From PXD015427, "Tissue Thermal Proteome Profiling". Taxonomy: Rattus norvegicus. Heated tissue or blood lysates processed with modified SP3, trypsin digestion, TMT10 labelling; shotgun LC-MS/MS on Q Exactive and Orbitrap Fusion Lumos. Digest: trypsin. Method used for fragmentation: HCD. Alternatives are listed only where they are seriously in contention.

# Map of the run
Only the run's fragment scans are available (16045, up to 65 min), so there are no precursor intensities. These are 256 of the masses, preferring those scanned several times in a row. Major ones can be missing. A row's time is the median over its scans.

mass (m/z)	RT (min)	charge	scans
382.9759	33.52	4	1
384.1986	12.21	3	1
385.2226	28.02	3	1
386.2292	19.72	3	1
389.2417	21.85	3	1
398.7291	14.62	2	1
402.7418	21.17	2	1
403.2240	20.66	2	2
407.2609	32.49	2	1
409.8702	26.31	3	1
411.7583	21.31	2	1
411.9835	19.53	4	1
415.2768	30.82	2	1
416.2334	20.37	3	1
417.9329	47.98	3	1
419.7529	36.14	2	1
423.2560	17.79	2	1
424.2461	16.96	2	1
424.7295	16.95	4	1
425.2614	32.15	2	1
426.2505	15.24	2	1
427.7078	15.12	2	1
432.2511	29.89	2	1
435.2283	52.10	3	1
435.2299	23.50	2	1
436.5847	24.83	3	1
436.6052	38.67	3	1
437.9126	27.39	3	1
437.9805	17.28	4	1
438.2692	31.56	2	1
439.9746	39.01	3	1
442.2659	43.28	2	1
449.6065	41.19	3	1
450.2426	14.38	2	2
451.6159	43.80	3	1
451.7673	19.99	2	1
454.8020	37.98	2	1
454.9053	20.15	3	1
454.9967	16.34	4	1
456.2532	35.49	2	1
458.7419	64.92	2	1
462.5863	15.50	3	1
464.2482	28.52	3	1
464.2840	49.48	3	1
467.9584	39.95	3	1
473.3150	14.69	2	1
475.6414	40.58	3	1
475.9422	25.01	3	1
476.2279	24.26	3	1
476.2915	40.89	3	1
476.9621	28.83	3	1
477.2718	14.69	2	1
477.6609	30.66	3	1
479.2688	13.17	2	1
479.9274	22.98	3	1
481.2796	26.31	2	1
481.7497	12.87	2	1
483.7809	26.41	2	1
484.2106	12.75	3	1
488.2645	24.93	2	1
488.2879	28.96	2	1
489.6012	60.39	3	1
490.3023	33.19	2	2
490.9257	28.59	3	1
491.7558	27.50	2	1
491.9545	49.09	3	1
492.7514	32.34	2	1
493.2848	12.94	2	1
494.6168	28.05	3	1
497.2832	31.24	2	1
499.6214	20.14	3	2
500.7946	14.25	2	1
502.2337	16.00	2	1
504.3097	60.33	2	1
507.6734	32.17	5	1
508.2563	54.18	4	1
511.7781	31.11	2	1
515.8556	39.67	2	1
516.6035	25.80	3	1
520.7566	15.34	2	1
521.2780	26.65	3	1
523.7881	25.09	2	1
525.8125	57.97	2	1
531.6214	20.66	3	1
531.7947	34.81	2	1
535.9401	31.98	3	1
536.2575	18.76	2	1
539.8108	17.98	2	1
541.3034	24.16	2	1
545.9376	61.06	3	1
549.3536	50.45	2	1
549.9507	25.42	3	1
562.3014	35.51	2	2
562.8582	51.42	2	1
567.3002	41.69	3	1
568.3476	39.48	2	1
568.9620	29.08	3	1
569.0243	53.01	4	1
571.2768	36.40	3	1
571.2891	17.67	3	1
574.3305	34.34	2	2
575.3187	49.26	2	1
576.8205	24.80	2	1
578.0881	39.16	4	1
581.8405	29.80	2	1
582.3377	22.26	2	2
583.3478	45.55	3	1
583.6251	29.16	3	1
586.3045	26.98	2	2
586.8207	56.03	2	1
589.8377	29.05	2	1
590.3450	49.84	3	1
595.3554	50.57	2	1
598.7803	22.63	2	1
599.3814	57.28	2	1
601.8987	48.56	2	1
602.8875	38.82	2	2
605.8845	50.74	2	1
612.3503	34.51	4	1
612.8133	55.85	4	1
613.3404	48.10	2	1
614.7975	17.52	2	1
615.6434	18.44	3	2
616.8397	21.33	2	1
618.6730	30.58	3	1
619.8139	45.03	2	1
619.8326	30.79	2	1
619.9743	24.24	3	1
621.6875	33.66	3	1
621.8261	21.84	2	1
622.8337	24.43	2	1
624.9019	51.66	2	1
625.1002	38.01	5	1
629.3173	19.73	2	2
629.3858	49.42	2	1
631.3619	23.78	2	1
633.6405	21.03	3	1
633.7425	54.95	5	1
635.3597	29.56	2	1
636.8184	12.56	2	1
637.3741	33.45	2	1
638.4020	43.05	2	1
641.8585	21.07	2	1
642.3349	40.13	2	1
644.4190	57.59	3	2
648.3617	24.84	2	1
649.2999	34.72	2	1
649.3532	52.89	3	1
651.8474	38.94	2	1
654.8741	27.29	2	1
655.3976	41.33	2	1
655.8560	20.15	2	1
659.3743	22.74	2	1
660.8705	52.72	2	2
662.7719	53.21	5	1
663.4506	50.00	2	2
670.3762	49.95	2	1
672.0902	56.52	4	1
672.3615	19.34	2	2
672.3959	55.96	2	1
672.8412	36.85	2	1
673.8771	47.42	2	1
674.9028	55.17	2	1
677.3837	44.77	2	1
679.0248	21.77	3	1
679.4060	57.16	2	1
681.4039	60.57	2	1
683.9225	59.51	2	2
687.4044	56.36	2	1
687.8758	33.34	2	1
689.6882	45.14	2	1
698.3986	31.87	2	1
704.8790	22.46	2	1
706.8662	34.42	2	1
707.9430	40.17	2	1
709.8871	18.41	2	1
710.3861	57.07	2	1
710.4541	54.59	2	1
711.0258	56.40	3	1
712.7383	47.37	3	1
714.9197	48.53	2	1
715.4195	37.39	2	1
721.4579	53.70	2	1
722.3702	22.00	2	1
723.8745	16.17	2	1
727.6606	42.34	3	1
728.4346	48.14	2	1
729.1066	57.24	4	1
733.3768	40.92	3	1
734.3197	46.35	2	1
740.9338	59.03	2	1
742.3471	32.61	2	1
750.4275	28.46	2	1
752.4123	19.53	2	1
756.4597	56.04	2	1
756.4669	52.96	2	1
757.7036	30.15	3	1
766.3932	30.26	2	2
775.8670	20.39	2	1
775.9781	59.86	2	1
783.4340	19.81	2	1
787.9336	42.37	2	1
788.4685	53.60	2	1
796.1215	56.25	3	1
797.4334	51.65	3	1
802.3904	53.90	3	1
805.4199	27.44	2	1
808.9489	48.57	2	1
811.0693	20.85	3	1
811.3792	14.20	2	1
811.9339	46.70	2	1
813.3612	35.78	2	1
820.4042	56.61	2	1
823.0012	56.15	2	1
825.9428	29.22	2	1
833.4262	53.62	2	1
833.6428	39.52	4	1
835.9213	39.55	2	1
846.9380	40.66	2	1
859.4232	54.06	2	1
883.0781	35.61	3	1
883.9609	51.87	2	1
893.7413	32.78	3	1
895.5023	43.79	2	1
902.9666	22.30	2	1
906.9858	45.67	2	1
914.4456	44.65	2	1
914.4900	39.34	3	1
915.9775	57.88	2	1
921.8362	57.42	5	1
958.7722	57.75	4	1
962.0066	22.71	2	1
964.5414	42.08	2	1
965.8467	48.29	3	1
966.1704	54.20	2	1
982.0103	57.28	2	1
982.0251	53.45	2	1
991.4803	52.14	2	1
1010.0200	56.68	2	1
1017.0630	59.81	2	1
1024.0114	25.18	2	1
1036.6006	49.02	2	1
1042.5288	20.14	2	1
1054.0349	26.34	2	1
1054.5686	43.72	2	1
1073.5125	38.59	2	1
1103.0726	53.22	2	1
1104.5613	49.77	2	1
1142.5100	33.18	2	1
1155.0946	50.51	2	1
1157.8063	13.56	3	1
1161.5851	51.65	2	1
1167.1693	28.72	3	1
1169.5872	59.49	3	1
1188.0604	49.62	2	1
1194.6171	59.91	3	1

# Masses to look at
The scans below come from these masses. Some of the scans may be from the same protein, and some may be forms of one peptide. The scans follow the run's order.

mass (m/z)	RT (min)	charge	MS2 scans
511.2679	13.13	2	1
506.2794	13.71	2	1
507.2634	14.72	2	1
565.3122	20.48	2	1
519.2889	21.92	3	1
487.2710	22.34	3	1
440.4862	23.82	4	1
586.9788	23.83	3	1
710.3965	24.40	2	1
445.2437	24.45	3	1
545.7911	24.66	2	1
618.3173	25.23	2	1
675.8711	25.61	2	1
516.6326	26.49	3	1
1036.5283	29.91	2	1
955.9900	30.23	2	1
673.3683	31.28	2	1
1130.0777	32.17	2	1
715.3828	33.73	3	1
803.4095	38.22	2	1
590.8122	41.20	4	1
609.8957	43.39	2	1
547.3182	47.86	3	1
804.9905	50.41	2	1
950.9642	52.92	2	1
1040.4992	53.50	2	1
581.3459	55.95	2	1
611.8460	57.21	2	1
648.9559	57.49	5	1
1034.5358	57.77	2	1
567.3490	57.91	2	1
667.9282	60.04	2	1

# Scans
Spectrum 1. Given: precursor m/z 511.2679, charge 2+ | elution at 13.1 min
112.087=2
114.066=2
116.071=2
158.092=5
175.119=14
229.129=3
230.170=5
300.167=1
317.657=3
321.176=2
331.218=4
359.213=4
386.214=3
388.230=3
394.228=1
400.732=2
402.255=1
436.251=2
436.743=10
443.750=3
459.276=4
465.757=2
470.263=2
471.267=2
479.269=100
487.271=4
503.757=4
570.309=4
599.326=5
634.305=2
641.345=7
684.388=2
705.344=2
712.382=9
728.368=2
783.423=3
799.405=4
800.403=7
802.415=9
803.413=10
Fragment matches: {"175.119": "y1 +R", "388.230": "y4 +AAA", "359.213": "b1 +[+229.1629]-E", "487.271": "b2 +Q", "634.305": "b3 +M[+15.9949]", "705.344": "b4 +A", "158.092": "y1-17", "229.129": "y2-17", "300.167": "y3-17", "471.267": "y5-64", "599.326": "y6-64", "570.309": "b3-64", "641.345": "b4-64", "712.382": "b5-64", "783.423": "b6-64", "331.218": "a1", "459.276": "a2", "479.269": "precursor-64(2+)", "112.087": "R-17 immonium", "230.170": "tag ion"}
Candidates, best first: {"[+229.1629]-EQM[+15.9949]AAAR": "99%"}

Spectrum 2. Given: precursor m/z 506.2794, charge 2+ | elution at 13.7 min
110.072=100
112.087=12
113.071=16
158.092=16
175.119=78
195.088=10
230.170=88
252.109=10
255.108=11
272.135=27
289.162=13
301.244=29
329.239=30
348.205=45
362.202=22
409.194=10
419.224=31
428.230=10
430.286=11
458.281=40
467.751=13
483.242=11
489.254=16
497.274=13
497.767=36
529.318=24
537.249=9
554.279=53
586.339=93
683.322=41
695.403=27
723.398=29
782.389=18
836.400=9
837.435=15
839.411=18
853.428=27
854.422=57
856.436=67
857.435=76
Fragment matches: {"175.119": "y1 +R", "289.162": "y2 +N", "483.242": "y4 +GH", "554.279": "y5 +A", "683.322": "y6 +E", "329.239": "b1 +[+229.1629]-V", "458.281": "b2 +E", "529.318": "b3 +A", "586.339": "b4 +G", "723.398": "b5 +H", "362.202": "b5(2+)", "837.435": "b6 +N", "419.224": "b6(2+)", "158.092": "y1-17", "272.135": "y2-17", "409.194": "y3-17", "537.249": "y5-17", "301.244": "a1", "430.286": "a2", "695.403": "a5", "497.274": "precursor-18(2+)", "497.767": "precursor-17(2+)", "195.088": "internal-GH", "252.109": "internal-HN", "110.072": "H immonium", "112.087": "R-17 immonium", "230.170": "tag ion"}
Candidates, best first: {"[+229.1629]-VEAGHNR": "99%"}

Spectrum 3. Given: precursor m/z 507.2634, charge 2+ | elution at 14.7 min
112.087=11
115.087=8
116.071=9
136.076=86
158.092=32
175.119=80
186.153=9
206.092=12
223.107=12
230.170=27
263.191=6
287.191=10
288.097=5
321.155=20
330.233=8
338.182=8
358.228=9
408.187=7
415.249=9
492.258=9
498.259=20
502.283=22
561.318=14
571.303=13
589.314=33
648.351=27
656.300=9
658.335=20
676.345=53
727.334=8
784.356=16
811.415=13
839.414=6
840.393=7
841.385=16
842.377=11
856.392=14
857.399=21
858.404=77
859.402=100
Fragment matches: {"175.119": "y1 +R", "338.182": "y2 +Y", "656.300": "y6", "727.334": "y7 +A", "287.191": "b1 +[+229.1629]-G", "358.228": "b2 +A", "415.249": "b3 +G", "502.283": "b4 +S", "589.314": "b5 +S", "676.345": "b6 +S", "839.414": "b7 +Y", "158.092": "y1-17", "321.155": "y2-17", "408.187": "y3-17", "571.303": "b5-18", "658.335": "b6-18", "330.233": "a2", "561.318": "a5", "648.351": "a6", "811.415": "a7", "498.259": "precursor-18(2+)", "112.087": "R-17 immonium", "136.076": "Y immonium", "230.170": "tag ion"}
Candidates, best first: {"[+229.1629]-GAGSSSYR": "99%"}

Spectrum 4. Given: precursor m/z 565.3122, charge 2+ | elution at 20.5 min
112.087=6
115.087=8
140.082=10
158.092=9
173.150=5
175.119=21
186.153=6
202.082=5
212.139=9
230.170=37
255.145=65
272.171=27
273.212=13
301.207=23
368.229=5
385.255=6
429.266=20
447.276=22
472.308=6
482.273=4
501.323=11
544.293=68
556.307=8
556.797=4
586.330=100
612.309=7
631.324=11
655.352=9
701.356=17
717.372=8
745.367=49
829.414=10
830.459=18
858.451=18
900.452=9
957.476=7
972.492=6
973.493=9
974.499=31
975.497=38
Fragment matches: {"175.119": "y1 +R", "272.171": "y2 +P", "385.255": "y3 +L", "586.330": "y5 +SN", "701.356": "y6 +N[+0.9840]", "829.414": "y7 +Q", "301.207": "b1 +[+229.1629]-A", "429.266": "b2 +Q", "544.293": "b3 +N[+0.9840]", "631.324": "b4 +S", "745.367": "b5 +N", "858.451": "b6 +L", "158.092": "y1-17", "255.145": "y2-17", "368.229": "y3-17", "482.273": "y4-17", "273.212": "a1", "717.372": "a5", "830.459": "a6", "556.307": "precursor-18(2+)", "556.797": "precursor-17(2+)", "202.082": "internal-SN", "112.087": "R-17 immonium", "230.170": "tag ion"}
Candidates, best first: {"[+229.1629]-AQN[+0.9840]SNLPR": "99%"}

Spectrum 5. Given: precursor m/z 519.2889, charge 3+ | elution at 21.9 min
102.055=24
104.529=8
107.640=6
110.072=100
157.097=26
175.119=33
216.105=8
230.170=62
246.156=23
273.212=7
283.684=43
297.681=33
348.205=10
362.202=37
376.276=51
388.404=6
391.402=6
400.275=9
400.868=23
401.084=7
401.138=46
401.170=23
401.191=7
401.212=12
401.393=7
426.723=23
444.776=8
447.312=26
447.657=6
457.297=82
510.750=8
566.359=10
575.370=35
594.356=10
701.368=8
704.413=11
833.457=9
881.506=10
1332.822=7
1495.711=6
Fragment matches: {"376.276": "y1 +K[+229.1629]", "447.312": "y2 +A", "575.370": "y4 +GA", "704.413": "y5 +E", "833.457": "y6 +E", "400.275": "b2 +[+229.1629]-GI", "457.297": "b3 +G", "594.356": "b4 +H", "297.681": "b4(2+)", "362.202": "b5(2+) +E", "426.723": "b6(2+) +E", "510.750": "b8-18(2+)", "566.359": "a4", "102.055": "E immonium", "110.072": "H immonium", "230.170": "tag ion"}
Candidates, best first: {"[+229.1629]-GIGHEEEGAAK[+229.1629]": "99%"}

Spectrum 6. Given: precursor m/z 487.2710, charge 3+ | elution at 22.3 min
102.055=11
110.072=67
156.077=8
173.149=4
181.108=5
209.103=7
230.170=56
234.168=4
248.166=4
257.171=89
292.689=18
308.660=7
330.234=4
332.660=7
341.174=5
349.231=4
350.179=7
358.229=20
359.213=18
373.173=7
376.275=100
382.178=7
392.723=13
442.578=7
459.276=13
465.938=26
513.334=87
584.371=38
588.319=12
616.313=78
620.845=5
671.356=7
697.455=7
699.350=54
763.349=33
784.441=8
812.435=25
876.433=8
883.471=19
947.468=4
Fragment matches: {"376.275": "y1 +K[+229.1629]", "513.334": "y2 +H", "257.171": "y2(2+)", "584.371": "y3 +A", "292.689": "y3(2+)", "697.455": "y4 +L", "349.231": "y4(2+)", "358.229": "b1 +[+229.1629]-Q", "616.313": "b3 +EE", "763.349": "b4 +M[+15.9949]", "876.433": "b5 +L", "947.468": "b6 +A", "699.350": "b4-64", "812.435": "b5-64", "883.471": "b6-64", "330.234": "a1", "459.276": "a2", "588.319": "a3", "465.938": "precursor-64(3+)", "181.108": "internal-AH-28", "209.103": "internal-AH", "102.055": "E immonium", "110.072": "H immonium", "230.170": "tag ion"}
Candidates, best first: {"[+229.1629]-QEEM[+15.9949]LAHK[+229.1629]": "99%"}

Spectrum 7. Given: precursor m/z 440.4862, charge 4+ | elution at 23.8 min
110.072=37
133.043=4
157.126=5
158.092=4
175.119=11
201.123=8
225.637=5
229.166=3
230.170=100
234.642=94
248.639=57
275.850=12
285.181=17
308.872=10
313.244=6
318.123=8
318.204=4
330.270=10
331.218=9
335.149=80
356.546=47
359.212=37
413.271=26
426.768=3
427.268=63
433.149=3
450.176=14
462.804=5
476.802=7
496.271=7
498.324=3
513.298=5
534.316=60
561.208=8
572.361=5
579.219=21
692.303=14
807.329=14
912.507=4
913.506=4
Fragment matches: {"175.119": "y1 +R", "335.149": "y2 +C[+57.0215]", "450.176": "y3 +D", "579.219": "y4 +E", "692.303": "y5 +I", "807.329": "y6 +D", "359.212": "b1 +[+229.1629]-E", "496.271": "b2 +H", "248.639": "b2(2+)", "427.268": "b3(2+) +K[+229.1629]", "285.181": "b3(3+)", "476.802": "b4(2+) +V", "318.204": "b4(3+)", "534.316": "b5(2+) +D", "356.546": "b5(3+)", "158.092": "y1-17", "318.123": "y2-17", "433.149": "y3-17", "561.208": "y4-18", "331.218": "a1", "572.361": "internal-K[+229.1629]VD", "110.072": "H immonium", "133.043": "C(cam) immonium", "230.170": "tag ion"}
Candidates, best first: {"[+229.1629]-EHK[+229.1629]VDIEDC[+57.0215]R": "99%"}

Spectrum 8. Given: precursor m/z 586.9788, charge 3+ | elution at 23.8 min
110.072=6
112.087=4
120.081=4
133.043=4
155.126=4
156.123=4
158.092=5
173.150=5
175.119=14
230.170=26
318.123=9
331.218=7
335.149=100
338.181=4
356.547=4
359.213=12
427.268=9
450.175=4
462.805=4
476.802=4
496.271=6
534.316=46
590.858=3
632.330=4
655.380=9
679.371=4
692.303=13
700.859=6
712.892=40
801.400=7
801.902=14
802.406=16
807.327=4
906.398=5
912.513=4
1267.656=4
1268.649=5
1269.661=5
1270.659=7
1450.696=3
Same neutral mass as scan 7, at another charge and at about the same time. Shared peaks include that scan's b3(2+), b4(2+), b5(2+), y1, y2, y3, y5 and y6.
Fragment matches: {"175.119": "y1 +R", "335.149": "y2 +C[+57.0215]", "450.175": "y3 +D", "692.303": "y5 +IE", "807.327": "y6 +D", "906.398": "y7 +V", "632.330": "y8(2+) +K[+229.1629]", "700.859": "y9(2+) +H", "359.213": "b1 +[+229.1629]-E", "496.271": "b2 +H", "427.268": "b3(2+) +K[+229.1629]", "476.802": "b4(2+) +V", "534.316": "b5(2+) +D", "590.858": "b6(2+) +I", "655.380": "b7(2+) +E", "712.892": "b8(2+) +D", "158.092": "y1-17", "318.123": "y2-17", "331.218": "a1", "110.072": "H immonium", "112.087": "R-17 immonium", "133.043": "C(cam) immonium", "230.170": "tag ion"}
Candidates, best first: {"[+229.1629]-EHK[+229.1629]VDIEDC[+57.0215]R": "99%"}

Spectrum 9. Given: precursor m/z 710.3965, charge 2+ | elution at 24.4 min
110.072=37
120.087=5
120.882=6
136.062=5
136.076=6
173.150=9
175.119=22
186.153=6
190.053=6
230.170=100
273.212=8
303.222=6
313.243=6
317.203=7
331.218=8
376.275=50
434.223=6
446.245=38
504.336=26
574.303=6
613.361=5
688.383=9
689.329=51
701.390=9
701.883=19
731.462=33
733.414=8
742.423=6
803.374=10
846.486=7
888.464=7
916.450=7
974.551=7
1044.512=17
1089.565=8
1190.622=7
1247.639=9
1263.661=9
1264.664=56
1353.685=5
Fragment matches: {"376.275": "y1 +K[+229.1629]", "504.336": "y2 +Q", "731.462": "y4 +NI", "846.486": "y5 +D", "974.551": "y6 +Q", "1089.565": "y7 +D", "331.218": "b1 +[+229.1629]-T", "446.245": "b2 +D", "574.303": "b3 +Q", "689.329": "b4 +D", "803.374": "b5 +N", "916.450": "b6 +I", "1044.512": "b7 +Q", "303.222": "a1", "888.464": "a6", "701.390": "precursor-18(2+)", "701.883": "precursor-17(2+)", "230.170": "tag ion"}
Candidates, best first: {"[+229.1629]-TDQDNIQK[+229.1629]": "99%"}

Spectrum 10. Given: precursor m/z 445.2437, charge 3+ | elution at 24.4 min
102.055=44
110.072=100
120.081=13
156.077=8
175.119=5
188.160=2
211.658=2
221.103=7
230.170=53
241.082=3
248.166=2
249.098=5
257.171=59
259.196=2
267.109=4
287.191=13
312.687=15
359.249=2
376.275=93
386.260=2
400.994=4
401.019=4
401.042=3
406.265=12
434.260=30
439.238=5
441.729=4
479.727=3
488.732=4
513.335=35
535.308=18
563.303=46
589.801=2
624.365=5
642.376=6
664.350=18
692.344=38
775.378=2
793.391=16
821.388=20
Fragment matches: {"376.275": "y1 +K[+229.1629]", "513.335": "y2 +H", "257.171": "y2(2+)", "642.376": "y3 +E", "287.191": "b1 +[+229.1629]-G", "434.260": "b2 +F", "563.303": "b3 +E", "692.344": "b4 +E", "821.388": "b5 +E", "479.727": "b6(2+) +H", "359.249": "y1-17", "624.365": "y3-18", "312.687": "y3-18(2+)", "441.729": "y5-18(2+)", "259.196": "a1", "406.265": "a2", "535.308": "a3", "664.350": "a4", "793.391": "a5", "439.238": "precursor-18(3+)", "249.098": "internal-EH-18", "267.109": "internal-EH", "102.055": "E immonium", "110.072": "H immonium", "120.081": "F immonium", "230.170": "tag ion"}
Candidates, best first: {"[+229.1629]-GFEEEHK[+229.1629]": "99%"}

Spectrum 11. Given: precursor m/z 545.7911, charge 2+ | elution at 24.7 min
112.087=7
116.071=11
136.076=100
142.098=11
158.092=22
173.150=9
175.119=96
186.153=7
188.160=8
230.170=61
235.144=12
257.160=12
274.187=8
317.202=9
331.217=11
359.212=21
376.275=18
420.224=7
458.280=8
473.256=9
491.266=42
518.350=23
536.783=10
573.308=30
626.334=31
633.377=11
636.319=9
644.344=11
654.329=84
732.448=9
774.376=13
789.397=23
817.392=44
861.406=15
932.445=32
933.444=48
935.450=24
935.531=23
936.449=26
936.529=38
Fragment matches: {"175.119": "y1 +R", "274.187": "y2 +V", "774.376": "y6", "317.202": "b1 +[+229.1629]-S", "491.266": "b3 +SS", "654.329": "b4 +Y", "817.392": "b5 +Y", "158.092": "y1-17", "257.160": "y2-17", "420.224": "y3-17", "473.256": "b3-18", "636.319": "b4-18", "626.334": "a4", "789.397": "a5", "536.783": "precursor-18(2+)", "112.087": "R-17 immonium", "136.076": "Y immonium", "230.170": "tag ion"}
Candidates, best first: {"[+229.1629]-SSSYYVR": "99%"}

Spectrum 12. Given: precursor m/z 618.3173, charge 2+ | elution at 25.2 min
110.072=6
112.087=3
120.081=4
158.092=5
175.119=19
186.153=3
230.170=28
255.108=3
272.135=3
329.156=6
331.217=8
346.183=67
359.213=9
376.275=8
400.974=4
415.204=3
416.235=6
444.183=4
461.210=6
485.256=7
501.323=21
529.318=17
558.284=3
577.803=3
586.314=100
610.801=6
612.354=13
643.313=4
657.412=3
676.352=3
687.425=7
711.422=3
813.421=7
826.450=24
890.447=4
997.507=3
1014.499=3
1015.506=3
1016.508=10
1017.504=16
Fragment matches: {"175.119": "y1 +R", "346.183": "y3 +GN", "461.210": "y4 +N[+0.9840]", "359.213": "b1 +[+229.1629]-E", "416.235": "b2 +G", "529.318": "b3 +I", "676.352": "b4 +M[+15.9949]", "890.447": "b6 +VN[+0.9840]", "158.092": "y1-17", "272.135": "y2-17", "329.156": "y3-17", "444.183": "y4-17", "643.313": "y6-64", "813.421": "y8-64", "612.354": "b4-64", "711.422": "b5-64", "826.450": "b6-64", "331.217": "a1", "501.323": "a3", "586.314": "precursor-64(2+)", "112.087": "R-17 immonium", "230.170": "tag ion"}
Candidates, best first: {"[+229.1629]-EGIM[+15.9949]VN[+0.9840]GNR": "99%"}

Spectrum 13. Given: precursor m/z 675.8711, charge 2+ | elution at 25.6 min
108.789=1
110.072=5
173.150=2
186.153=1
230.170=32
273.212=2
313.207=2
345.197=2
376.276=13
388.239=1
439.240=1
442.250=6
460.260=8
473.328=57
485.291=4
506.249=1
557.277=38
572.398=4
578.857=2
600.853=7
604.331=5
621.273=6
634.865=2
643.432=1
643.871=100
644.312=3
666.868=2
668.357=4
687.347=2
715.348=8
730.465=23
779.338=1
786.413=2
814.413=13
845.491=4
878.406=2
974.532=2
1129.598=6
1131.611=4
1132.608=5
Fragment matches: {"376.276": "y1 +K[+229.1629]", "473.328": "y2 +P", "572.398": "y3 +V", "643.432": "y4 +A", "730.465": "y5 +S", "845.491": "y6 +N[+0.9840]", "974.532": "y7 +E", "506.249": "b2 +[+229.1629]-M[+15.9949]E", "621.273": "b3 +N[+0.9840]", "779.338": "b5 +SA", "878.406": "b6 +V", "442.250": "b2-64", "557.277": "b3-64", "644.312": "b4-64", "715.348": "b5-64", "814.413": "b6-64", "643.871": "precursor-64(2+)", "666.868": "precursor-18(2+)", "230.170": "tag ion"}
Candidates, best first: {"[+229.1629]-M[+15.9949]EN[+0.9840]SAVPK[+229.1629]": "99%"}

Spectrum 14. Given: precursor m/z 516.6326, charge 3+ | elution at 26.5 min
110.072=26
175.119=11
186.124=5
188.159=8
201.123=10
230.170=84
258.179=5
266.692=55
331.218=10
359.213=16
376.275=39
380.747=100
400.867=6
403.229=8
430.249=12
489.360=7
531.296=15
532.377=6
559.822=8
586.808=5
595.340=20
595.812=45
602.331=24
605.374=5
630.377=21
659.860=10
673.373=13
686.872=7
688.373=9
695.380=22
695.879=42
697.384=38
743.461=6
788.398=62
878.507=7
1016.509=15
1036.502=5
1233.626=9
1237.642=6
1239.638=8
Fragment matches: {"376.275": "y1 +K[+229.1629]", "532.377": "y2 +R", "266.692": "y2(2+)", "380.747": "y4(2+) +ID", "559.822": "y8(2+)", "595.340": "y9(2+) +A", "359.213": "b1 +[+229.1629]-E", "430.249": "b2 +A", "531.296": "b3 +T", "602.331": "b4 +A", "673.373": "b5 +A", "788.398": "b6 +D", "1016.509": "b8 +ID", "586.808": "b9(2+) +R", "258.179": "y2-17(2+)", "630.377": "y3-17", "743.461": "y4-17", "331.218": "a1", "230.170": "tag ion"}
Candidates, best first: {"[+229.1629]-EATAADIDRK[+229.1629]": "99%"}

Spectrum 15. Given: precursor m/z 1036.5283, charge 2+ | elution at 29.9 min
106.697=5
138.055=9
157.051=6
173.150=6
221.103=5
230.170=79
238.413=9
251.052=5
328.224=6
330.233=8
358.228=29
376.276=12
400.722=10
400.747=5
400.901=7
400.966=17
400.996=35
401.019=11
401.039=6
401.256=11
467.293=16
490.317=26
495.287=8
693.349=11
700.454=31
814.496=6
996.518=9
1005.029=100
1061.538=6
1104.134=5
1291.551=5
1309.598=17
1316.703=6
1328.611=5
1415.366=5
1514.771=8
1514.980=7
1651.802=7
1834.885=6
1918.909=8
Fragment matches: {"376.276": "y1 +K[+229.1629]", "490.317": "y2 +N", "700.454": "y4 +PL", "814.496": "y5 +N", "358.228": "b1 +[+229.1629]-Q", "495.287": "b2 +H", "693.349": "b4-64", "330.233": "a1", "467.293": "a2", "230.170": "tag ion"}
Candidates, best first: {"[+229.1629]-QHM[+15.9949]DVSGEENPLNK[+229.1629]": "90%"}

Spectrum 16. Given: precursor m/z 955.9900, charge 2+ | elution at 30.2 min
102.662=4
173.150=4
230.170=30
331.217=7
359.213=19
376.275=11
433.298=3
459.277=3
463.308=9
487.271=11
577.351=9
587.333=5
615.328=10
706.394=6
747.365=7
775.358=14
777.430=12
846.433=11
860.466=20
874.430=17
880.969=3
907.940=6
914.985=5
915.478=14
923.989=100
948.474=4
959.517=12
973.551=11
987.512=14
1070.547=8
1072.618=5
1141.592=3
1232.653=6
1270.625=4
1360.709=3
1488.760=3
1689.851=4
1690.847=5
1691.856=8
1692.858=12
Fragment matches: {"376.275": "y1 +K[+229.1629]", "463.308": "y2 +S", "577.351": "y3 +N", "706.394": "y4 +E", "777.430": "y5 +A", "359.213": "b1 +[+229.1629]-E", "487.271": "b2 +Q", "615.328": "b3 +Q", "775.358": "b4 +C[+57.0215]", "874.430": "b5 +V", "987.512": "b6 +I", "860.466": "y6-64", "973.551": "y7-64", "1072.618": "y8-64", "1232.653": "y9-64", "1360.709": "y10-64", "1488.760": "y11-64", "1070.547": "b7-64", "1141.592": "b8-64", "1270.625": "b9-64", "331.217": "a1", "459.277": "a2", "587.333": "a3", "747.365": "a4", "846.433": "a5", "959.517": "a6", "923.989": "precursor-64(2+)", "230.170": "tag ion"}
Candidates, best first: {"[+229.1629]-EQQC[+57.0215]VIM[+15.9949]AENSK[+229.1629]": "99%"}

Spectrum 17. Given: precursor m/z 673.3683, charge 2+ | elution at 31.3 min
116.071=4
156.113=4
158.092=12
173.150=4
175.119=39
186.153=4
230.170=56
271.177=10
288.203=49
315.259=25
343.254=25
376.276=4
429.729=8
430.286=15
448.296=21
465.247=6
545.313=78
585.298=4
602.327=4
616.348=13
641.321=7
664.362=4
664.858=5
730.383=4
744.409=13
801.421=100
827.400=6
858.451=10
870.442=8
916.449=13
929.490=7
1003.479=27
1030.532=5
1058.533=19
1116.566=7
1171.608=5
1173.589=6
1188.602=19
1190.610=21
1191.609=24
Fragment matches: {"175.119": "y1 +R", "288.203": "y2 +L", "602.327": "y5 +NAE", "730.383": "y6 +Q", "801.421": "y7 +A", "916.449": "y8 +N[+0.9840]", "1003.479": "y9 +S", "343.254": "b1 +[+229.1629]-I", "430.286": "b2 +S", "545.313": "b3 +N[+0.9840]", "616.348": "b4 +A", "744.409": "b5 +Q", "858.451": "b6 +N", "929.490": "b7 +A", "1058.533": "b8 +E", "1171.608": "b9 +L", "158.092": "y1-17", "271.177": "y2-17", "585.298": "y5-17", "315.259": "a1", "1030.532": "a8", "664.362": "precursor-18(2+)", "664.858": "precursor-17(2+)", "230.170": "tag ion"}
Candidates, best first: {"[+229.1629]-ISN[+0.9840]AQNAELR": "99%"}

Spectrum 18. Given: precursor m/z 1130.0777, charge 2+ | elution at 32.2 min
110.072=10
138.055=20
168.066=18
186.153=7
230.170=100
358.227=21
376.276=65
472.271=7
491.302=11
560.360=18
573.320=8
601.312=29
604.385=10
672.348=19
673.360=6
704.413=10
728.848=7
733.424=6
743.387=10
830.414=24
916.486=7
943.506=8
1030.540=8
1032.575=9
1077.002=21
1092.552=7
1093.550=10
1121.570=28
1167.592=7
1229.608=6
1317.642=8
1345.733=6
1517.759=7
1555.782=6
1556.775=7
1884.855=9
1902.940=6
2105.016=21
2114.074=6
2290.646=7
Fragment matches: {"376.276": "y1 +K[+229.1629]", "491.302": "y2 +D", "604.385": "y3 +L", "733.424": "y4 +E", "1092.552": "y7 +C[+57.0215]QA", "1229.608": "y8 +H", "358.227": "b1 +[+229.1629]-Q", "472.271": "b2 +N", "601.312": "b3 +E", "672.348": "b4 +A", "743.387": "b5 +A", "830.414": "b6 +S", "943.506": "b7 +L", "1030.540": "b8 +S", "1167.592": "b9 +H", "573.320": "a3", "110.072": "H immonium", "230.170": "tag ion"}
Candidates, best first: {"[+229.1629]-QNEAASLSHC[+57.0215]QAELDK[+229.1629]": "99%"}

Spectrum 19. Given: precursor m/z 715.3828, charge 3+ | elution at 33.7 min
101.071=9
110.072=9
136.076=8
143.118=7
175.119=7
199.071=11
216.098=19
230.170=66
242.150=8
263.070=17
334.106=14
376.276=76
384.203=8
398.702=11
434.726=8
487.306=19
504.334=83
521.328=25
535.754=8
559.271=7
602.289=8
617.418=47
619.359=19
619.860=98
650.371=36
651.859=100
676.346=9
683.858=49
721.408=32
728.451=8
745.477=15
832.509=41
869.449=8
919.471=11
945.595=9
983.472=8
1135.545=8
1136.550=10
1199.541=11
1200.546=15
Fragment matches: {"376.276": "y1 +K[+229.1629]", "504.334": "y2 +Q", "617.418": "y3 +L", "745.477": "y4 +Q", "832.509": "y5 +S", "945.595": "y6 +I", "521.328": "b2 +K[+229.1629]Y", "650.371": "b3 +E", "721.408": "b4 +A", "434.726": "b5(2+) +M[+15.9949]", "983.472": "b6 +D", "535.754": "b7(2+) +S", "1199.541": "b8 +E", "487.306": "y2-17", "728.451": "y4-17", "919.471": "b6-64", "1135.545": "b8-64", "216.098": "internal-SQ", "242.150": "internal-QL", "263.070": "internal-M[+15.9949]D", "334.106": "internal-AM[+15.9949]D", "101.071": "Q immonium", "136.076": "Y immonium", "230.170": "tag ion", "1136.550": "b8-64 M+1", "1200.546": "b8 M+1"}
Candidates, best first: {"K[+229.1629]YEAM[+15.9949]DSEISQLQK[+229.1629]": "80%", "[+229.1629]-KYEAM[+15.9949]DSEISQLQK[+229.1629]": "15%"}

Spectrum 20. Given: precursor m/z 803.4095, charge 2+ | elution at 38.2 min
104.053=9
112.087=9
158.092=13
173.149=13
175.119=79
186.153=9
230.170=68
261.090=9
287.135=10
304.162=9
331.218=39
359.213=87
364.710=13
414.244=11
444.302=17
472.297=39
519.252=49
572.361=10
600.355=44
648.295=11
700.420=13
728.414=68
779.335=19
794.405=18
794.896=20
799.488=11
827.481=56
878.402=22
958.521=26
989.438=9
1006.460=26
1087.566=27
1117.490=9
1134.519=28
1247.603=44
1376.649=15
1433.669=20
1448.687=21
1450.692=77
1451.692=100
Fragment matches: {"175.119": "y1 +R", "304.162": "y2 +E", "519.252": "y4 +SQ", "648.295": "y5 +E", "779.335": "y6 +M", "878.402": "y7 +V", "1006.460": "y8 +Q", "1134.519": "y9 +Q", "1247.603": "y10 +L", "359.213": "b1 +[+229.1629]-E", "472.297": "b2 +L", "600.355": "b3 +Q", "728.414": "b4 +Q", "827.481": "b5 +V", "958.521": "b6 +M", "1087.566": "b7 +E", "158.092": "y1-17", "287.135": "y2-17", "989.438": "y8-17", "1117.490": "y9-17", "331.218": "a1", "444.302": "a2", "572.361": "a3", "700.420": "a4", "799.488": "a5", "794.405": "precursor-18(2+)", "794.896": "precursor-17(2+)", "261.090": "internal-ME", "104.053": "M immonium", "112.087": "R-17 immonium", "230.170": "tag ion"}
Candidates, best first: {"[+229.1629]-ELQQVMESQER": "99%"}

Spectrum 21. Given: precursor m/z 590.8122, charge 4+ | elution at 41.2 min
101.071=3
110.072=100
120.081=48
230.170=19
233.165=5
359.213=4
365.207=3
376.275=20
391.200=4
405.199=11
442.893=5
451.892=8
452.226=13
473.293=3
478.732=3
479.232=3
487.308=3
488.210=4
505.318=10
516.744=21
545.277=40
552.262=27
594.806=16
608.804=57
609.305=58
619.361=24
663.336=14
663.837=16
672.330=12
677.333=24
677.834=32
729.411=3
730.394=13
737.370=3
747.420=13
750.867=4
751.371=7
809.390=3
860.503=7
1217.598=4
Fragment matches: {"376.275": "y1 +K[+229.1629]", "505.318": "y2 +E", "619.361": "y3 +N", "747.420": "y4 +Q", "860.503": "y5 +L", "359.213": "b1 +[+229.1629]-E", "545.277": "b3 +AD", "516.744": "b7(2+)", "552.262": "b8(2+) +A", "608.804": "b9(2+) +I", "677.333": "b10(2+) +H", "451.892": "b10(3+)", "750.867": "b11(2+) +F", "487.308": "y2-18", "729.411": "y4-18", "730.394": "y4-17", "365.207": "y4-18(2+)", "488.210": "internal-DSRE", "101.071": "Q immonium", "110.072": "H immonium", "120.081": "F immonium", "230.170": "tag ion", "452.226": "b10(3+) M+1", "609.305": "b9(2+) M+1", "677.834": "b10(2+) M+1"}
Candidates, best first: {"[+229.1629]-EADSREDAIHFLQNEK[+229.1629]": "99%"}

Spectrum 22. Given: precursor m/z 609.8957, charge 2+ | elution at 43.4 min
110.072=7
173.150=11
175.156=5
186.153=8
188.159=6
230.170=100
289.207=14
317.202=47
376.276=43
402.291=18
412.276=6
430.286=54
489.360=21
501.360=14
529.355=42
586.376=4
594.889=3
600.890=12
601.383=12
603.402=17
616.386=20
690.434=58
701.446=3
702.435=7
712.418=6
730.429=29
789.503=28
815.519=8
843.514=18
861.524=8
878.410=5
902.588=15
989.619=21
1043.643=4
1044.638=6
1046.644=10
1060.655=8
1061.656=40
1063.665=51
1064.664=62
Fragment matches: {"376.276": "y1 +K[+229.1629]", "489.360": "y2 +L", "603.402": "y3 +N", "690.434": "y4 +S", "789.503": "y5 +V", "902.588": "y6 +L", "317.202": "b1 +[+229.1629]-S", "430.286": "b2 +L", "529.355": "b3 +V", "616.386": "b4 +S", "730.429": "b5 +N", "843.514": "b6 +L", "586.376": "y3-17", "412.276": "b2-18", "712.418": "b5-18", "289.207": "a1", "402.291": "a2", "501.360": "a3", "702.435": "a5", "815.519": "a6", "600.890": "precursor-18(2+)", "601.383": "precursor-17(2+)", "230.170": "tag ion"}
Candidates, best first: {"[+229.1629]-SLVSNLK[+229.1629]": "99%"}

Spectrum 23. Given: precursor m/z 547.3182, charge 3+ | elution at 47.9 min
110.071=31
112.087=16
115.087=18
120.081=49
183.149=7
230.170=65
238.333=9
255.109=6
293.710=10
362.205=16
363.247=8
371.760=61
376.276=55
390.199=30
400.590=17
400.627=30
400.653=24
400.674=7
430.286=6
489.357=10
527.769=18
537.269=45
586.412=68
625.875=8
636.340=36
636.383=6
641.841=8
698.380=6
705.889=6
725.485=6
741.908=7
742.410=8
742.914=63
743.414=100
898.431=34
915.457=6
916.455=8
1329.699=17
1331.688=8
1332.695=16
Fragment matches: {"376.276": "y1 +K[+229.1629]", "489.357": "y2 +I", "586.412": "y3 +P", "293.710": "y3(2+)", "371.760": "y4(2+) +R", "625.875": "y8(2+)", "390.199": "b1 +[+229.1629]-C[+57.0215]", "537.269": "b2 +F", "636.340": "b3 +V", "898.431": "b5 +FD", "527.769": "b6(2+) +R", "725.485": "y4-17", "363.247": "y4-17(2+)", "362.205": "a1", "112.087": "R-17 immonium", "120.081": "F immonium", "230.170": "tag ion"}
Candidates, best first: {"[+229.1629]-C[+57.0215]FVFDRPIK[+229.1629]": "99%"}

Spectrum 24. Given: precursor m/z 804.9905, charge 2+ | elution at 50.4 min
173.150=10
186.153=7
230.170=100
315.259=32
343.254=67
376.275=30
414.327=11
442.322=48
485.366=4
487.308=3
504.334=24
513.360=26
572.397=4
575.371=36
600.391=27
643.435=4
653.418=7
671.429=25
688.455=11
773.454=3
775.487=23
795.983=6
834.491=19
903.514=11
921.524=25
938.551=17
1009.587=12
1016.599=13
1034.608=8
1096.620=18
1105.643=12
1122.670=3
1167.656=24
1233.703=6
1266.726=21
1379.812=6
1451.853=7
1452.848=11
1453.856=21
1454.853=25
Fragment matches: {"376.275": "y1 +K[+229.1629]", "504.334": "y2 +Q", "575.371": "y3 +A", "688.455": "y4 +I", "775.487": "y5 +S", "938.551": "y6 +Y", "1009.587": "y7 +A", "1096.620": "y8 +S", "1167.656": "y9 +A", "1266.726": "y10 +V", "343.254": "b1 +[+229.1629]-L", "442.322": "b2 +V", "513.360": "b3 +A", "600.391": "b4 +S", "671.429": "b5 +A", "834.491": "b6 +Y", "921.524": "b7 +S", "1034.608": "b8 +I", "1105.643": "b9 +A", "1233.703": "b10 +Q", "487.308": "y2-17", "653.418": "b5-18", "903.514": "b7-18", "1016.599": "b8-18", "315.259": "a1", "414.327": "a2", "485.366": "a3", "572.397": "a4", "643.435": "a5", "795.983": "precursor-18(2+)", "230.170": "tag ion"}
Candidates, best first: {"[+229.1629]-LVASAYSIAQK[+229.1629]": "99%"}

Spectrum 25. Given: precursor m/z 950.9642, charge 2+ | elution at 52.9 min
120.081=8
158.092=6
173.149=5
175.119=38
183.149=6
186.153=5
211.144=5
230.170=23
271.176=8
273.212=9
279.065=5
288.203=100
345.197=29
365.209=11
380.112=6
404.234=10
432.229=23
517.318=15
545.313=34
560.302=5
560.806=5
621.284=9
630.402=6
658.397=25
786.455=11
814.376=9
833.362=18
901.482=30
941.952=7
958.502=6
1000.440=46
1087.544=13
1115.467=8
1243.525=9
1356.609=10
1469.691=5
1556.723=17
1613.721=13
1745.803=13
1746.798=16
Fragment matches: {"175.119": "y1 +R", "288.203": "y2 +L", "814.376": "y6", "1000.440": "y8 +GE", "1115.467": "y9 +D", "1243.525": "y10 +Q", "1356.609": "y11 +L", "1469.691": "y12 +L", "1556.723": "y13 +S", "345.197": "b1 +[+229.1629]-D", "432.229": "b2 +S", "545.313": "b3 +L", "658.397": "b4 +L", "786.455": "b5 +Q", "901.482": "b6 +D", "958.502": "b7 +G", "1087.544": "b8 +E", "1613.721": "b12", "158.092": "y1-17", "271.176": "y2-17", "404.234": "a2", "517.318": "a3", "630.402": "a4", "941.952": "precursor-18(2+)", "279.065": "internal-M[+31.9898]D", "380.112": "internal-TM[+31.9898]D", "120.081": "F immonium", "230.170": "tag ion"}
Candidates, best first: {"[+229.1629]-DSLLQDGEFTM[+31.9898]DLR": "80%"}

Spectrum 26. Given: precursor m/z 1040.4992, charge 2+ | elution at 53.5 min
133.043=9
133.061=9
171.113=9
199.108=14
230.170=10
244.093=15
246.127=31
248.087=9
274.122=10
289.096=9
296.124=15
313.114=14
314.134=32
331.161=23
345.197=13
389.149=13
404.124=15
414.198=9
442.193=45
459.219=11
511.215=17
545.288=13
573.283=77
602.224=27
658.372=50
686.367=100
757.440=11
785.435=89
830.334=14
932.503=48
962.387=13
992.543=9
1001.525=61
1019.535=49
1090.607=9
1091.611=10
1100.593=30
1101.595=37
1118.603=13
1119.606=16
Fragment matches: {"133.061": "y1 +N", "248.087": "y2 +D", "962.387": "y8", "345.197": "b1 +[+229.1629]-D", "573.283": "b3 +NN", "686.367": "b4 +I", "785.435": "b5 +V", "932.503": "b6 +F", "1019.535": "b7 +S", "1118.603": "b8 +V", "1001.525": "b7-18", "1100.593": "b8-18", "545.288": "a3", "658.372": "a4", "757.440": "a5", "1090.607": "a8", "171.113": "internal-PT-28", "199.108": "internal-PT", "244.093": "internal-DQ", "246.127": "internal-C[+57.0215]I-28", "274.122": "internal-C[+57.0215]I", "289.096": "internal-QC[+57.0215]", "296.124": "internal-PTD-18", "314.134": "internal-PTD", "389.149": "internal-C[+57.0215]ID", "404.124": "internal-DQC[+57.0215]", "442.193": "internal-PTDQ", "602.224": "internal-PTDQC[+57.0215]", "133.043": "C(cam) immonium", "230.170": "tag ion", "1091.611": "a8 M+1", "1101.595": "b8-18 M+1", "1119.606": "b8 M+1"}
Candidates, best first: {"[+229.1629]-DNNIVFSVPTDQC[+57.0215]IDN": "99%"}

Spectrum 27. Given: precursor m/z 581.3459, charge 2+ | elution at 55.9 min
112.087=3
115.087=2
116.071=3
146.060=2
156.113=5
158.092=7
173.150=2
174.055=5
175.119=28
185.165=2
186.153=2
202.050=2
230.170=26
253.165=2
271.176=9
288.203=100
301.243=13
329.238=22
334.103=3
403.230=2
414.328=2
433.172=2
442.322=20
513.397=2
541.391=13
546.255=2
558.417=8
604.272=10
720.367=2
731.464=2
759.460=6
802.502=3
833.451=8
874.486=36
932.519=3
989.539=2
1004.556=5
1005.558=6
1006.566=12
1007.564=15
Fragment matches: {"175.119": "y1 +R", "288.203": "y2 +L", "403.230": "y3 +D", "720.367": "y5 +VW[+31.9898]", "833.451": "y6 +L", "329.238": "b1 +[+229.1629]-V", "442.322": "b2 +L", "541.391": "b3 +V", "759.460": "b4 +W[+31.9898]", "874.486": "b5 +D", "158.092": "y1-17", "271.176": "y2-17", "604.272": "y4-17", "301.243": "a1", "414.328": "a2", "513.397": "a3", "731.464": "a4", "334.103": "internal-W[+31.9898]D", "433.172": "internal-VW[+31.9898]D", "546.255": "internal-LVW[+31.9898]D", "112.087": "R-17 immonium", "230.170": "tag ion"}
Candidates, best first: {"[+229.1629]-VLVW[+31.9898]DLR": "90%"}

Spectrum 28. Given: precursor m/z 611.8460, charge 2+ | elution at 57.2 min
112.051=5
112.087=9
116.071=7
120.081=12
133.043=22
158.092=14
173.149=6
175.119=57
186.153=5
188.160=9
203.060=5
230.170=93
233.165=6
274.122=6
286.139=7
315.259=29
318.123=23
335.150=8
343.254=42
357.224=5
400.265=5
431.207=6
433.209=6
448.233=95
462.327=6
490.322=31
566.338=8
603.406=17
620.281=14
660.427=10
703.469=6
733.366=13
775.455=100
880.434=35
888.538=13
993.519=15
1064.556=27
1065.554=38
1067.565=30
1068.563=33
Fragment matches: {"175.119": "y1 +R", "335.150": "y2 +C[+57.0215]", "448.233": "y3 +L", "620.281": "y5 +GD", "733.366": "y6 +L", "880.434": "y7 +F", "343.254": "b1 +[+229.1629]-L", "490.322": "b2 +F", "603.406": "b3 +L", "660.427": "b4 +G", "775.455": "b5 +D", "888.538": "b6 +L", "158.092": "y1-17", "318.123": "y2-17", "431.207": "y3-17", "315.259": "a1", "462.327": "a2", "274.122": "internal-LC[+57.0215]", "286.139": "internal-LGD", "433.209": "internal-FLGD", "112.087": "R-17 immonium", "120.081": "F immonium", "133.043": "C(cam) immonium", "230.170": "tag ion"}
Candidates, best first: {"[+229.1629]-LFLGDLC[+57.0215]R": "99%"}

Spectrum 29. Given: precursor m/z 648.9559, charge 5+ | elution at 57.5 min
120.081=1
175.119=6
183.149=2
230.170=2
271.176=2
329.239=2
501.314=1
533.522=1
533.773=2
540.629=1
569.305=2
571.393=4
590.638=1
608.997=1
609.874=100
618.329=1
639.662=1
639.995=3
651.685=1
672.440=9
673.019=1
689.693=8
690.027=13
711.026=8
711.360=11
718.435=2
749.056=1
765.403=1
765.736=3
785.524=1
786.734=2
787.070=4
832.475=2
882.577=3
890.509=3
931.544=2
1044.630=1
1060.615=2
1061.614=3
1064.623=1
Fragment matches: {"175.119": "y1 +R", "571.393": "y5", "672.440": "y6 +T", "785.524": "y7 +L", "882.577": "y8 +P", "651.685": "y17(3+)", "639.995": "b12(3+)", "673.019": "b13(3+) +V", "711.360": "b14(3+) +D", "749.056": "b15(3+) +I", "787.070": "b16(3+) +N", "271.176": "y2-17", "120.081": "F immonium", "230.170": "tag ion"}
Candidates, best first: {"[+229.1629]-GM[+15.9949]RPN[+0.9840]K[+229.1629]EEHESFVDINPLTGIILR": "40%", "[+229.1629]-GM[+15.9949]RPNK[+229.1629]EEHESFVDIN[+0.9840]PLTGIILR": "20%"}

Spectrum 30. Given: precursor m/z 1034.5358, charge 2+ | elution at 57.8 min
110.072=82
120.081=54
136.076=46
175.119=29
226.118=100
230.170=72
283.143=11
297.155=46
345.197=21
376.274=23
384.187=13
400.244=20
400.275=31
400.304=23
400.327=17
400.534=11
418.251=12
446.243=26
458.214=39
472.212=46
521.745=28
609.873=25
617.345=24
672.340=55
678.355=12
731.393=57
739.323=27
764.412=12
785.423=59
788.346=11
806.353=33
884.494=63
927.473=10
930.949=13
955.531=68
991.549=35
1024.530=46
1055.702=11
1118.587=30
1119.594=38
Fragment matches: no ion series assigned
Candidates, best first: no confident match

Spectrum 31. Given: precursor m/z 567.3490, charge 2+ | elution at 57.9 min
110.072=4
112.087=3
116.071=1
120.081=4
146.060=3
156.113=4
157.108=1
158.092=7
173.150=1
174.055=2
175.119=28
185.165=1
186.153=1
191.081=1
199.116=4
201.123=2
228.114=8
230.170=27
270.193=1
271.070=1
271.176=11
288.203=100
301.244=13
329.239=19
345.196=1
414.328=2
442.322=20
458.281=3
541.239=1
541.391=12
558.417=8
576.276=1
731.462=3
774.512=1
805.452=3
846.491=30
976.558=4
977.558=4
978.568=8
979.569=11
Relative to scan 27, this peptide measures about 27.99 Da lighter. The peaks in common include scan 27's b1, b2, b3, y1 and y2. Shifted by that mass: scan 27's b4 to 731.462, b5 to 846.491, y6 to 805.452.
Fragment matches: {"175.119": "y1 +R", "288.203": "y2 +L", "805.452": "y6", "329.239": "b1 +[+229.1629]-V", "442.322": "b2 +L", "541.391": "b3 +V", "731.462": "b4 +W[+3.9949]", "846.491": "b5 +D", "157.108": "y1-18", "158.092": "y1-17", "270.193": "y2-18", "271.176": "y2-17", "576.276": "y4-17", "301.244": "a1", "414.328": "a2", "112.087": "R-17 immonium", "230.170": "tag ion"}
Candidates, best first: {"[+229.1629]-VLVW[+3.9949]DLR": "90%"}

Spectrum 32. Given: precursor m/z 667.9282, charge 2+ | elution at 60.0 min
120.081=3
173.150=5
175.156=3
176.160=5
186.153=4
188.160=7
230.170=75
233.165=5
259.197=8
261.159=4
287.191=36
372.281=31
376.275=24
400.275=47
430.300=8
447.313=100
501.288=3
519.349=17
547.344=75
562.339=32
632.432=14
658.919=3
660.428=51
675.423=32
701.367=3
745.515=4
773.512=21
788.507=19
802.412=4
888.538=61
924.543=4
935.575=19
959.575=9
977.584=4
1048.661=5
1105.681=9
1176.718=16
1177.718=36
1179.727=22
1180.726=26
Fragment matches: {"376.275": "y1 +K[+229.1629]", "447.313": "y2 +A", "562.339": "y3 +D", "675.423": "y4 +I", "788.507": "y5 +I", "935.575": "y6 +F", "1048.661": "y7 +L", "287.191": "b1 +[+229.1629]-G", "400.275": "b2 +L", "547.344": "b3 +F", "660.428": "b4 +I", "773.512": "b5 +I", "888.538": "b6 +D", "959.575": "b7 +A", "259.197": "a1", "372.281": "a2", "519.349": "a3", "632.432": "a4", "745.515": "a5", "658.919": "precursor-18(2+)", "233.165": "internal-LF-28", "261.159": "internal-LF", "120.081": "F immonium", "230.170": "tag ion"}
Candidates, best first: {"[+229.1629]-GLFIIDAK[+229.1629]": "99%"}

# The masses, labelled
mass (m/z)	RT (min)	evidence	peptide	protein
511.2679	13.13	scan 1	[+229.1629]-EQM[+15.9949]AAAR	Golga3
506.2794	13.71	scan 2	[+229.1629]-VEAGHNR	Golga3
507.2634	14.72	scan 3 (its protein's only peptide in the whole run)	[+229.1629]-GAGSSSYR	Pde9a (rests on one peptide)
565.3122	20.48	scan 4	[+229.1629]-AQN[+0.9840]SNLPR	Gbp7
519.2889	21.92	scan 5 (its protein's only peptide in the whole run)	[+229.1629]-GIGHEEEGAAK[+229.1629]	Interferon-gamma-inducible GTPase Ifgga1 protein (Q4V797) (rests on one peptide)
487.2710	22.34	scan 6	[+229.1629]-QEEM[+15.9949]LAHK[+229.1629]	Gbp7
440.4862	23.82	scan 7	[+229.1629]-EHK[+229.1629]VDIEDC[+57.0215]R	Ifi35
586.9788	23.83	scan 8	[+229.1629]-EHK[+229.1629]VDIEDC[+57.0215]R	Ifi35
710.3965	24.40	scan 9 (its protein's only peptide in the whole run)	[+229.1629]-TDQDNIQK[+229.1629]	Arhgap5 (rests on one peptide)
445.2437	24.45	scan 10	[+229.1629]-GFEEEHK[+229.1629]	Sf3b2
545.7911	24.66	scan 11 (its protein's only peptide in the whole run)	[+229.1629]-SSSYYVR	C4bpa (rests on one peptide)
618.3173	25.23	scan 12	[+229.1629]-EGIM[+15.9949]VN[+0.9840]GNR	Gbp7
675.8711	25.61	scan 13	[+229.1629]-M[+15.9949]EN[+0.9840]SAVPK[+229.1629]	Sf3b2
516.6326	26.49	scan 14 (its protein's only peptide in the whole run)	[+229.1629]-EATAADIDRK[+229.1629]	Cracd (rests on one peptide)
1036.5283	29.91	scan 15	[+229.1629]-QHM[+15.9949]DVSGEENPLNK[+229.1629]	Rnpep
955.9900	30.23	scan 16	[+229.1629]-EQQC[+57.0215]VIM[+15.9949]AENSK[+229.1629]	Plg
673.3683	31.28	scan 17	[+229.1629]-ISN[+0.9840]AQNAELR	Rnpep
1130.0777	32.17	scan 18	[+229.1629]-QNEAASLSHC[+57.0215]QAELDK[+229.1629]	Gbp7
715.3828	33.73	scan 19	K[+229.1629]YEAM[+15.9949]DSEISQLQK[+229.1629] (site uncertain)	Gbp7
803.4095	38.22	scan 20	[+229.1629]-ELQQVMESQER	Gbp7
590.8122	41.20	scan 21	[+229.1629]-EADSREDAIHFLQNEK[+229.1629]	Golga3
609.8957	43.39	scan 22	[+229.1629]-SLVSNLK[+229.1629]	Ifi35
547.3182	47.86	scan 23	[+229.1629]-C[+57.0215]FVFDRPIK[+229.1629]	Gbp7
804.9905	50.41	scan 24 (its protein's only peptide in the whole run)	[+229.1629]-LVASAYSIAQK[+229.1629]	Bpnt1 (rests on one peptide)
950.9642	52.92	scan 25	[+229.1629]-DSLLQDGEFTM[+31.9898]DLR (uncertain)	Pfn1, if the peptide is right
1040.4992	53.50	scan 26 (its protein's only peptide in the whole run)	[+229.1629]-DNNIVFSVPTDQC[+57.0215]IDN	Lcn2 (rests on one peptide)
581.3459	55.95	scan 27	[+229.1629]-VLVW[+31.9898]DLR	Bub3
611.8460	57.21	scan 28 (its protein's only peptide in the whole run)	[+229.1629]-LFLGDLC[+57.0215]R	Albfm1 (rests on one peptide)
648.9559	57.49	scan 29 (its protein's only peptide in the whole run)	[+229.1629]-GM[+15.9949]RPN[+0.9840]K[+229.1629]EEHESFVDINPLTGIILR (only a guess)	Scarb2, if the peptide is right (rests on one peptide)
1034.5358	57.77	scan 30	unlabelled	-
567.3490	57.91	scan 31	[+229.1629]-VLVW[+3.9949]DLR	Bub3
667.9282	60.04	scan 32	[+229.1629]-GLFIIDAK[+229.1629]	Prdx2

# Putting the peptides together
- Scans 1, 2 and 21: 3 peptides of Golgin A3 (Golga3, D3ZLD5). These scans cover residues 756-771 and 1189-1202 of its 1487 residues.
- Scans 4, 6, 12, 18, 19, 20 and 23: 7 peptides of RCG28487 (Gbp7, A6HW64). These scans cover residues 214-221, 233-241, 283-291, 397-412, 511-521, 545-552 and 567-580 of its 627 residues.
- Scans 7, 8 and 22: 2 peptides of Interferon-induced protein 35 (Ifi35, F7FJL7). These scans cover residues 65-71 and 99-108 of its 286 residues.
- Scans 10 and 13: 2 peptides of Splicing factor 3b, subunit 2 (Predicted), isoform CRA_a (Sf3b2, A6HZ38). These scans cover residues 396-403 and 406-412 of its 878 residues.
- Scans 15 and 17: 2 peptides of Aminopeptidase B (Rnpep, O09175). These scans cover residues 381-394 and 563-572 of its 650 residues.